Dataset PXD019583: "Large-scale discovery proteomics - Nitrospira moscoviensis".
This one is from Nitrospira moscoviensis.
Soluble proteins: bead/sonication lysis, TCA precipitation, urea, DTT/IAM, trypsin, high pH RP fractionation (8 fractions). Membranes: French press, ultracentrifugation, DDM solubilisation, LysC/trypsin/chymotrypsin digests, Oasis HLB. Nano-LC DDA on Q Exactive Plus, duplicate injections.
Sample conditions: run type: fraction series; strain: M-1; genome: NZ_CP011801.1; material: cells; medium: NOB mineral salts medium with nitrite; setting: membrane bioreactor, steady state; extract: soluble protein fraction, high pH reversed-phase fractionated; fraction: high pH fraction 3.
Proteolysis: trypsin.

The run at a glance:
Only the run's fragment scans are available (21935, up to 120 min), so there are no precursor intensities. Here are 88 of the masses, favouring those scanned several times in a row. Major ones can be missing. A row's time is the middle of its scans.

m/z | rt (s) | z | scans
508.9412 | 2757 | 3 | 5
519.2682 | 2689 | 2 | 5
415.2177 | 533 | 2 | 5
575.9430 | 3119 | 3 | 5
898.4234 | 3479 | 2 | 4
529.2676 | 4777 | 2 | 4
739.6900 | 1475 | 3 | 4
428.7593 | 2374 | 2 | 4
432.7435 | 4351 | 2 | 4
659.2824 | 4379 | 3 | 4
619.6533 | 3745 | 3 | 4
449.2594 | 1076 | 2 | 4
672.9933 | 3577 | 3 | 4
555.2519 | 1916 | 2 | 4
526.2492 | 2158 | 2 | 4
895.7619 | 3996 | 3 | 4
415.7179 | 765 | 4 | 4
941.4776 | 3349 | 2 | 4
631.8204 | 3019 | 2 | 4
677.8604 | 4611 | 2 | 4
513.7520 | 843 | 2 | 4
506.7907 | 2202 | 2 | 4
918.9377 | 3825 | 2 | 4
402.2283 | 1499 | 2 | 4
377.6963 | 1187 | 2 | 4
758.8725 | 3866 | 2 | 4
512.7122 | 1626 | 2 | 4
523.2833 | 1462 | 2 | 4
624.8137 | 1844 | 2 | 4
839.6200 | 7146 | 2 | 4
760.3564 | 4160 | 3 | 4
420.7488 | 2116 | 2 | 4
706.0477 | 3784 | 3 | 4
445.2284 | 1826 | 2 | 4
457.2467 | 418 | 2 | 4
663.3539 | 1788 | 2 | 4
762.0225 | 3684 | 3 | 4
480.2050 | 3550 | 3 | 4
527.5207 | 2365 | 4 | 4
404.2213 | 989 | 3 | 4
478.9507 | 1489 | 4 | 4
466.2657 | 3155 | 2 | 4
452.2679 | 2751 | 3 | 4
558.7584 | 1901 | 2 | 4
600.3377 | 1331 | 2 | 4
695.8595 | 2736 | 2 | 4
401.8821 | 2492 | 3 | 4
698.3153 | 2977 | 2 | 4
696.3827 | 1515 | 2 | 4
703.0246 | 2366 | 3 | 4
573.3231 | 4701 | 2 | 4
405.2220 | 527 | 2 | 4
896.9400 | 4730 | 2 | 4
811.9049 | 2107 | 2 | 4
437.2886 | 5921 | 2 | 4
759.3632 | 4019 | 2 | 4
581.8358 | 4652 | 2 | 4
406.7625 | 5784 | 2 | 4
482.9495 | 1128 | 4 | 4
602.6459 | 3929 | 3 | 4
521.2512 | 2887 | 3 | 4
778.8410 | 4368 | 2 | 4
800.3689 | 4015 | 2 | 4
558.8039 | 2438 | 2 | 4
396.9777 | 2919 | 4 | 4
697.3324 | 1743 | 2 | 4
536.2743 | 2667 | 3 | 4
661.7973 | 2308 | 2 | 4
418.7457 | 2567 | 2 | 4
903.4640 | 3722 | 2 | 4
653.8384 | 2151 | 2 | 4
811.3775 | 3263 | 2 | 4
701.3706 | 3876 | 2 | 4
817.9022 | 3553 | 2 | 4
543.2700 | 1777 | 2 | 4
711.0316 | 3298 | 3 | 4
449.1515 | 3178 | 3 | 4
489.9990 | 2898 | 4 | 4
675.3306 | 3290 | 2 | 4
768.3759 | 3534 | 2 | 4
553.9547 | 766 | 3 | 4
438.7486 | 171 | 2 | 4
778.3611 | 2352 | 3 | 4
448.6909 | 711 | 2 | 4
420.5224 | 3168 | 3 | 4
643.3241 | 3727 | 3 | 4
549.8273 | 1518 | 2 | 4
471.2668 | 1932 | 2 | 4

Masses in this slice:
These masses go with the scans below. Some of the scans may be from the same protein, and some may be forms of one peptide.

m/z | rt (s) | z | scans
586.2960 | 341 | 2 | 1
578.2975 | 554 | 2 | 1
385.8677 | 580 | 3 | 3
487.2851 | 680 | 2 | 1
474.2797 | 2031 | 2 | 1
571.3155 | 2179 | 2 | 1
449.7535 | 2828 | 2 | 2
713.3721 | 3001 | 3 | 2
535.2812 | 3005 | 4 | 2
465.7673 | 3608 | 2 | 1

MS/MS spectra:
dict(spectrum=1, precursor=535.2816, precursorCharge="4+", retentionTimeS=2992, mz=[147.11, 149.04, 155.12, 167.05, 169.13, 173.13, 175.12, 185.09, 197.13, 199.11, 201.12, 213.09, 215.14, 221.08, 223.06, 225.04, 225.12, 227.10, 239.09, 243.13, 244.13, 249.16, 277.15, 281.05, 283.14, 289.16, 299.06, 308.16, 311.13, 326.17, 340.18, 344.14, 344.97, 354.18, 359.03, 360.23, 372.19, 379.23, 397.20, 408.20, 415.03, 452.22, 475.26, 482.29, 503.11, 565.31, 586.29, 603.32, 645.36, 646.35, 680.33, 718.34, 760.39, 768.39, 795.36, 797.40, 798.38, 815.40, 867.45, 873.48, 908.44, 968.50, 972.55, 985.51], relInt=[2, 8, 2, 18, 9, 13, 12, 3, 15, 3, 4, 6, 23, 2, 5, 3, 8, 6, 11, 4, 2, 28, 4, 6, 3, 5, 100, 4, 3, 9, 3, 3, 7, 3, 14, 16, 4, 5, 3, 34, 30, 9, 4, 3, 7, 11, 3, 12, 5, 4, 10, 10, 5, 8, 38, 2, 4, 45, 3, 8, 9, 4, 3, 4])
Assignment: ELTVGDKAPELGIPDQDGKR, high, 90%
Assignments: 175.12 is y(1), 215.14 is a(2), 225.12 is b(2)-18, 243.13 is b(2), 326.17 is b(3)-18, 340.18 is internal PEL, 360.23 is y(3), 372.19 is internal GDKA, 397.20 is internal PELG, 408.20 is y(7)^2, 475.26 is y(4), 586.29 is y(5)-17, 603.32 is y(5), 718.34 is y(6), 797.40 is b(8)-17, 815.40 is y(7), 985.51 is y(9)
Probably mixed in: YLDDLYGGR (2+), giving 277.15 is b(2), 289.16 is y(3), 452.22 is y(4), 565.31 is y(5), 680.33 is y(6), 795.36 is y(7), 908.44 is y(8)

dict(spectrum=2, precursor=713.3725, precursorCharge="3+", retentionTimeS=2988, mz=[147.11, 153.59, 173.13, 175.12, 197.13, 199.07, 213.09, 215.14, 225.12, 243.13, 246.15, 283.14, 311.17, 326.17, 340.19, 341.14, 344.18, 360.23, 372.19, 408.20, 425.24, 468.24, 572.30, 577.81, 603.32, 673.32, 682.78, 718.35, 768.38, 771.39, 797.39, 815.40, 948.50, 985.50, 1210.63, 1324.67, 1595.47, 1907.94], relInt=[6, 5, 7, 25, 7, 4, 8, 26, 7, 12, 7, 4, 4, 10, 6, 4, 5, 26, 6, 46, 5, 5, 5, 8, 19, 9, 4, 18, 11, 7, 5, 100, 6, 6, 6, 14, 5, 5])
Same neutral mass as scan 1, at another charge and at about the same time. The peaks in common include that scan's b(2), y(1), y(3), y(5), y(6), y(7), y(7)^2 and y(9).
Assignment: ELTVGDKAPELGIPDQDGKR, very high, 99%
Assignments: 175.12 is y(1), 213.09 is internal PD, 215.14 is a(2), 225.12 is b(2)-18, 243.13 is b(2), 326.17 is b(3)-18, 340.19 is internal PEL, 341.14 is internal PDQ, 344.18 is b(3), 360.23 is y(3), 372.19 is internal GDKA, 408.20 is y(7)^2, 425.24 is b(4)-18, 603.32 is y(5), 718.35 is y(6), 797.39 is b(8)-17, 815.40 is y(7), 948.50 is y(18)^2, 985.50 is y(9), 1210.63 is b(12), 1324.67 is y(12)

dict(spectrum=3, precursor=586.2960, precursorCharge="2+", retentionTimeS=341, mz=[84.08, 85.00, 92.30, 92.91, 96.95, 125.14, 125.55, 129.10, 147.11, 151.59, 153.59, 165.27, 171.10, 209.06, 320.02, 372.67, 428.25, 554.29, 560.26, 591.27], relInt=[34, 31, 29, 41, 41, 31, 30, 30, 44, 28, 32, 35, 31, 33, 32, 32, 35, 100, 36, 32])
Assignment: M(ox)QQRPSPPSK, high, 90%
Assignments: 84.08 is K-17 immonium, 129.10 is y(1)-18, 147.11 is y(1), 372.67 is b(6)^2, 428.25 is y(4), 560.26 is b(4)

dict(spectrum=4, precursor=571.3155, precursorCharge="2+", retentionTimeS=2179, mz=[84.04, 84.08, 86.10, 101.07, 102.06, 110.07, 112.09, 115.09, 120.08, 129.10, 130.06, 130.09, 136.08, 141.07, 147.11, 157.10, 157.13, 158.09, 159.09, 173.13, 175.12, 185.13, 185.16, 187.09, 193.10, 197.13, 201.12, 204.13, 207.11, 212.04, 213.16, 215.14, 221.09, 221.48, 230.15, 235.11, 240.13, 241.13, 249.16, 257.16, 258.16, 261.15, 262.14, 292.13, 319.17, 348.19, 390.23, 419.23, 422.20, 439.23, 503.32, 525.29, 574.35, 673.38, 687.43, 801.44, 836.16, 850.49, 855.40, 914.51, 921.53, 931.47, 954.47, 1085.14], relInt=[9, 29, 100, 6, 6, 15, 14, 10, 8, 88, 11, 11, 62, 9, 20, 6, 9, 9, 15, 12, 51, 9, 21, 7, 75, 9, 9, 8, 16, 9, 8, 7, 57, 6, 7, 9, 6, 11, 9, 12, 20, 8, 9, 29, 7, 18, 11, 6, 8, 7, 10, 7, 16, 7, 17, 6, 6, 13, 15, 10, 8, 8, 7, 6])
Assignment: GYAYLALKDK, very high, 99%
Assignments: 84.08 is K-17 immonium, 86.10 is L/I immonium, 129.10 is y(1)-18, 130.09 is y(1)-17, 136.08 is Y immonium, 147.11 is y(1), 157.13 is internal LA-28, 185.13 is internal LA, 193.10 is a(2), 207.11 is internal YA-28, 221.09 is b(2), 235.11 is internal YA, 262.14 is y(2), 292.13 is b(3), 348.19 is internal AYL, 390.23 is y(3), 419.23 is internal AYLA, 503.32 is y(4), 574.35 is y(5), 687.43 is y(6), 850.49 is y(7), 921.53 is y(8)

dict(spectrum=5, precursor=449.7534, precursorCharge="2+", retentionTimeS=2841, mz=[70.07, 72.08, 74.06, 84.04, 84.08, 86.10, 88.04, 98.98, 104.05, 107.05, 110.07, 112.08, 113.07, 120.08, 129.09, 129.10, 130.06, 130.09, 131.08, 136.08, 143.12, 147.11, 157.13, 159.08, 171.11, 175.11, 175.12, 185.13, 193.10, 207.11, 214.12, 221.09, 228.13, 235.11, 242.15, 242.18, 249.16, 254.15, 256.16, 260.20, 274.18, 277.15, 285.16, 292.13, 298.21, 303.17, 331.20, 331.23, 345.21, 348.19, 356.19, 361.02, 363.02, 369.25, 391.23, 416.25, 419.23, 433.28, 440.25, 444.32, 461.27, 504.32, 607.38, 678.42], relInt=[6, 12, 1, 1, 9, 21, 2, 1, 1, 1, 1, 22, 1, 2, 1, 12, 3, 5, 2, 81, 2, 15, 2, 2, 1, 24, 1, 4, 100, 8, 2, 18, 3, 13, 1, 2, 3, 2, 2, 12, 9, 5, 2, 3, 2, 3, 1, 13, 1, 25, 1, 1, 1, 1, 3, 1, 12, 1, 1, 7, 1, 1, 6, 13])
Against scan 4, the neutral mass is about 243.12 Da lighter. Shared peaks include scan 4's b(2), b(3) and y(1). Shifted by that mass: that scan's y(4) to 260.20 (y(2) here), y(5) to 331.23 (y(3) here), y(6) to 444.32 (y(4) here), y(7) to 607.38 (y(5) here), y(8) to 678.42 (y(6) here).
Assignment: GYAYLALK, very high, 99%
Assignments: 84.08 is K-17 immonium, 86.10 is L/I immonium, 129.10 is y(1)-18, 130.09 is y(1)-17, 136.08 is Y immonium, 147.11 is y(1), 157.13 is internal LA-28, 185.13 is internal LA, 193.10 is a(2), 207.11 is internal YA-28, 221.09 is b(2), 235.11 is internal YA, 242.18 is y(2)-18, 249.16 is internal YL-28, 260.20 is y(2), 277.15 is internal YL, 292.13 is b(3), 298.21 is internal LAL, 331.20 is y(6)-17^2, 331.23 is y(3), 348.19 is internal AYL, 419.23 is internal AYLA, 444.32 is y(4), 461.27 is internal YLAL, 607.38 is y(5), 678.42 is y(6)

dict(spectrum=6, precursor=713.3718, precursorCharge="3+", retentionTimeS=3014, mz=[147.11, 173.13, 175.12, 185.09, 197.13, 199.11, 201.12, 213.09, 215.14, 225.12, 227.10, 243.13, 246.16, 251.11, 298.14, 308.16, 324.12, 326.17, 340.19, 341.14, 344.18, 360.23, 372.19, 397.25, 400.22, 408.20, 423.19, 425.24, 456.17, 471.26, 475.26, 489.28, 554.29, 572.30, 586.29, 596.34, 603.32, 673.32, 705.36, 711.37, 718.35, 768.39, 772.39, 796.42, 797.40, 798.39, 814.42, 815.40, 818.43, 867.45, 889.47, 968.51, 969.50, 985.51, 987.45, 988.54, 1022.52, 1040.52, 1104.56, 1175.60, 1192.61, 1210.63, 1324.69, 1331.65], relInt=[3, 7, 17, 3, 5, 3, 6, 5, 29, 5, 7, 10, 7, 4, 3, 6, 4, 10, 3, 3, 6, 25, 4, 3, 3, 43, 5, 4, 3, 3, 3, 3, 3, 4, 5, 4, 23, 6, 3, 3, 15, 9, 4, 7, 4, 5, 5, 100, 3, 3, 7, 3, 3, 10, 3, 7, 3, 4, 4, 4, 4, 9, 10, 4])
Same precursor as scan 2 and at about the same time. The peaks in common include that scan's y(1), y(3), y(5), y(6), y(7), y(7)^2, y(9) and y(12).
Assignment: ELTVGDKAPELGIPDQDGKR, very high, 99%
Assignments: 173.13 is internal TV-28, 175.12 is y(1), 185.09 is internal PD-28, 199.11 is internal PE-28, 201.12 is internal TV, 213.09 is internal PD, 215.14 is a(2), 225.12 is b(2)-18, 227.10 is internal PE, 243.13 is b(2), 298.14 is internal APE, 326.17 is b(3)-18, 340.19 is internal PEL, 341.14 is internal PDQ, 344.18 is b(3), 360.23 is y(3), 372.19 is internal GDKA, 400.22 is internal VGDK, 408.20 is y(7)^2, 425.24 is b(4)-18, 456.17 is internal PDQD, 475.26 is y(4), 586.29 is y(5)-17, 603.32 is y(5), 718.35 is y(6), 796.42 is b(8)-18, 797.40 is b(8)-17, 814.42 is b(8), 815.40 is y(7), 985.51 is y(9), 1022.52 is b(10)-18, 1040.52 is b(10), 1192.61 is b(12)-18, 1210.63 is b(12), 1324.69 is y(12)

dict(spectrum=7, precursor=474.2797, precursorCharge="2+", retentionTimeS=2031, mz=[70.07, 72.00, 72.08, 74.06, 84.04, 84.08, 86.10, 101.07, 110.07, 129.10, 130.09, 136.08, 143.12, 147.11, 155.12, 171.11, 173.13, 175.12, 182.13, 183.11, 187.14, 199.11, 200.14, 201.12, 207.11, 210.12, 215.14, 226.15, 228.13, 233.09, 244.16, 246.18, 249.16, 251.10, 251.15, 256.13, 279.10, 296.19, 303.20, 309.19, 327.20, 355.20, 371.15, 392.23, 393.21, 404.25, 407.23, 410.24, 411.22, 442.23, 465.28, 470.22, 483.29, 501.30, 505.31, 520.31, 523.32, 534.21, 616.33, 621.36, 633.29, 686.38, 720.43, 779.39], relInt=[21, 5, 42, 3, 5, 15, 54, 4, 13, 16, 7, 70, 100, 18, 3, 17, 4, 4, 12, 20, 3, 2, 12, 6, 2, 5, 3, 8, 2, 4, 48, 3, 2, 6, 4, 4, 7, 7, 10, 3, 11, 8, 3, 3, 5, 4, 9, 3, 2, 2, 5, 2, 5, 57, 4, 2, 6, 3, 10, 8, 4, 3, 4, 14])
Assignment: QVVTLYPK, very high, 99%
Assignments: 70.07 is P immonium, 72.08 is V immonium, 74.06 is T immonium, 84.04 is Q-17 immonium, 84.08 is K-17 immonium, 86.10 is L/I immonium, 101.07 is a(1), 129.10 is y(1)-18, 130.09 is y(1)-17, 136.08 is Y immonium, 147.11 is y(1), 173.13 is internal VT-28, 183.11 is internal VT-18, 187.14 is internal TL-28, 200.14 is a(2), 201.12 is internal VT, 210.12 is b(2)-18, 215.14 is internal TL, 226.15 is y(2)-18, 228.13 is b(2), 244.16 is y(2), 309.19 is b(3)-18, 327.20 is b(3), 407.23 is y(3), 410.24 is b(4)-18, 411.22 is b(4)-17, 465.28 is prec-18^2, 520.31 is y(4), 523.32 is b(5)-18, 621.36 is y(5), 686.38 is b(6)-18, 720.43 is y(6)
Probably mixed in: GLYDPTGVK (2+), giving 171.11 is b(2), 246.18 is y(2), 303.20 is y(3), 404.25 is y(4), 501.30 is y(5), 616.33 is y(6), 779.39 is y(7)

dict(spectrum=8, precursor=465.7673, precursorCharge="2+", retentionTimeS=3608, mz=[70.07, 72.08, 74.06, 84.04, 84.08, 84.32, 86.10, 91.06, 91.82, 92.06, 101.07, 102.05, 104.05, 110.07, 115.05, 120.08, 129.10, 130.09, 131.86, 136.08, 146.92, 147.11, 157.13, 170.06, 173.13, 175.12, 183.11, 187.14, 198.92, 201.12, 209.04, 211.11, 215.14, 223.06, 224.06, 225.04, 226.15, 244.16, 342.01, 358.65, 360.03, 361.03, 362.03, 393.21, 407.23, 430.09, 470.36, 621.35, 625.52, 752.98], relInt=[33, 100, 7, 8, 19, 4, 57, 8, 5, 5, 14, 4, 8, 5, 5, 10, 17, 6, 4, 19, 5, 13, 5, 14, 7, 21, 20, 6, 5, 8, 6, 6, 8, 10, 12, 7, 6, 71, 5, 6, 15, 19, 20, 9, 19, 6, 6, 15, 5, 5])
Relative to scan 7, the neutral mass is about 17.02 Da lighter. The peaks in common include scan 7's y(1), y(2), y(3) and y(5). Moved by the same mass: that scan's b(2) to 211.11.
Assignment: (pyro)-QVVTLYPK, very high, 99%
Assignments: 70.07 is P immonium, 72.08 is V immonium, 74.06 is T immonium, 84.04 is a(1), 84.08 is K-17 immonium, 86.10 is L/I immonium, 101.07 is Q immonium, 129.10 is y(1)-18, 130.09 is y(1)-17, 136.08 is Y immonium, 147.11 is y(1), 173.13 is internal VT-28, 183.11 is a(2), 187.14 is internal TL-28, 201.12 is internal VT, 211.11 is b(2), 215.14 is internal TL, 226.15 is y(2)-18, 244.16 is y(2), 393.21 is b(4)-18, 407.23 is y(3), 621.35 is y(5)

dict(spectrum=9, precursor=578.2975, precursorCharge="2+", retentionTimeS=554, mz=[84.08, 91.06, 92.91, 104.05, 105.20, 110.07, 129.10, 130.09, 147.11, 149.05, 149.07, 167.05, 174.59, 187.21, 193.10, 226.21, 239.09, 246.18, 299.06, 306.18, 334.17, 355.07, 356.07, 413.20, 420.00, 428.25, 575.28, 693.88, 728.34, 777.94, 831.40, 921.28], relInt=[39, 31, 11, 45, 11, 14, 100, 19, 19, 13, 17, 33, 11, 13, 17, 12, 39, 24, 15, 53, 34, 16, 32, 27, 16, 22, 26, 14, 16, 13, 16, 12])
Assignment: MQQRPSPPSK, high, 90%
Assignments: 84.08 is K-17 immonium, 104.05 is M immonium, 129.10 is y(1)-18, 130.09 is y(1)-17, 147.11 is y(1), 413.20 is b(7)^2, 428.25 is y(4), 728.34 is b(6)

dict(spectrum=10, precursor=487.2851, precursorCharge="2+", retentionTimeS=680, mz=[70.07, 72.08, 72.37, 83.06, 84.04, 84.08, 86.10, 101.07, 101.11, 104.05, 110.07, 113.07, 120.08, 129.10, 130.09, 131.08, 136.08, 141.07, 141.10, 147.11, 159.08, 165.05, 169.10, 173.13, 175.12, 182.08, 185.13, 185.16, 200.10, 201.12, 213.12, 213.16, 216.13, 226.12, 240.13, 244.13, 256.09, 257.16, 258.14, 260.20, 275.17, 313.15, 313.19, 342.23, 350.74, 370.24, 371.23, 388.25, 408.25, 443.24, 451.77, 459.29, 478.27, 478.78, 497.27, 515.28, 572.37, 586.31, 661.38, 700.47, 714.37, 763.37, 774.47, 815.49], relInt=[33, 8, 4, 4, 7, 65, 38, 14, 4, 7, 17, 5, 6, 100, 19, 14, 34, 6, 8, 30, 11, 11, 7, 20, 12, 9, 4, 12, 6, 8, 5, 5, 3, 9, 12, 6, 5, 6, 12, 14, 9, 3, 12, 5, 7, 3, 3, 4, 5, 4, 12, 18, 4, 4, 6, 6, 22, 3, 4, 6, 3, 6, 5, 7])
Assignment: ASDKLAQLK, very high, 99%
Assignments: 84.04 is Q-17 immonium, 84.08 is K-17 immonium, 86.10 is L/I immonium, 101.07 is Q immonium, 101.11 is K immonium, 129.10 is y(1)-18, 130.09 is y(1)-17, 131.08 is a(2), 141.07 is b(2)-18, 147.11 is y(1), 159.08 is b(2), 256.09 is b(3)-18, 258.14 is b(5)^2, 260.20 is y(2), 313.19 is internal LAQ, 342.23 is y(6)-17^2, 350.74 is y(6)^2, 370.24 is y(3)-18, 371.23 is y(3)-17, 388.25 is y(3), 408.25 is y(7)^2, 451.77 is y(8)^2, 459.29 is y(4), 478.78 is prec-17^2, 497.27 is b(5)-18, 515.28 is b(5), 572.37 is y(5), 586.31 is b(6), 700.47 is y(6), 714.37 is b(7), 815.49 is y(7)

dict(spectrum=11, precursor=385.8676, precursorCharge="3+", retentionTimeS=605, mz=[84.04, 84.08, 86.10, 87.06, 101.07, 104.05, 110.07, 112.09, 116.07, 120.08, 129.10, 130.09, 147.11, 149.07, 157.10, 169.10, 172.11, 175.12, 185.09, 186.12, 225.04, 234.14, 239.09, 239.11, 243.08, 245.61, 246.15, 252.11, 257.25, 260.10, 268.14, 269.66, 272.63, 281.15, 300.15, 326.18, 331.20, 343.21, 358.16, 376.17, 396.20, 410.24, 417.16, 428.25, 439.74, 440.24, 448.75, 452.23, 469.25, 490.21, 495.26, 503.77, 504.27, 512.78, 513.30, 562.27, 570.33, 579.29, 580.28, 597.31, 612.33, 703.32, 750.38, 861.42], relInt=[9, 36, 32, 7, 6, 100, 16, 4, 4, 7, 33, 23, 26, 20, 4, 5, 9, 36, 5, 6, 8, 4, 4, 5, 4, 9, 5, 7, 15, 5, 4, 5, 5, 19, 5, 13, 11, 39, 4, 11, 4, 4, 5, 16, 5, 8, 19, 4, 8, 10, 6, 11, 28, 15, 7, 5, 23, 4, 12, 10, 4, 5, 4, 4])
Assignment: MQQRPSPPSK, very high, 99%
Assignments: 84.04 is Q-17 immonium, 84.08 is K-17 immonium, 101.07 is Q immonium, 104.05 is M immonium, 112.09 is R-17 immonium, 129.10 is y(1)-18, 130.09 is y(1)-17, 147.11 is y(1), 157.10 is y(3)-18^2, 234.14 is y(2), 243.08 is b(2)-17, 260.10 is b(2), 272.63 is b(4)^2, 331.20 is y(3), 410.24 is y(4)-18, 428.25 is y(4), 439.74 is y(8)-18^2, 440.24 is y(8)-17^2, 448.75 is y(8)^2, 469.25 is internal QRPS, 503.77 is y(9)-18^2, 504.27 is y(9)-17^2, 512.78 is y(9)^2, 612.33 is y(6)

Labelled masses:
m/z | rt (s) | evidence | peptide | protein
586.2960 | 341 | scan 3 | M(ox)QQRPSPPSK | Putative Tol-Pal system protein YbgF (Modular protein) (A0A0K2GGL8)
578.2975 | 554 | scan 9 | MQQRPSPPSK | Putative Tol-Pal system protein YbgF (Modular protein) (A0A0K2GGL8)
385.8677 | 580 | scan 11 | MQQRPSPPSK | Putative Tol-Pal system protein YbgF (Modular protein) (A0A0K2GGL8)
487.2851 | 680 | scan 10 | ASDKLAQLK | Putative Tol-Pal system protein YbgF (Modular protein) (A0A0K2GGL8)
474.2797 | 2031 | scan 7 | QVVTLYPK | Putative Tol-Pal system protein YbgF (Modular protein) (A0A0K2GGL8)
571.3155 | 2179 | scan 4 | GYAYLALKDK | Putative Tol-Pal system protein YbgF (Modular protein) (A0A0K2GGL8)
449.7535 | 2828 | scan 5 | GYAYLALK | Putative Tol-Pal system protein YbgF (Modular protein) (A0A0K2GGL8)
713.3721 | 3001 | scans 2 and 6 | ELTVGDKAPELGIPDQDGKR | bcp
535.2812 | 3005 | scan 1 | ELTVGDKAPELGIPDQDGKR | bcp
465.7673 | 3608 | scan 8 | (pyro)-QVVTLYPK | Putative Tol-Pal system protein YbgF (Modular protein) (A0A0K2GGL8)

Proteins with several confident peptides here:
- Scans 3, 4, 5, 7, 8, 9, 10 and 11: 5 peptides of Putative Tol-Pal system protein YbgF (Modular protein) (NITMOv2_3694, A0A0K2GGL8). These scans cover residues 336-345, 486-495, 504-511 and 518-526 of its 529 residues.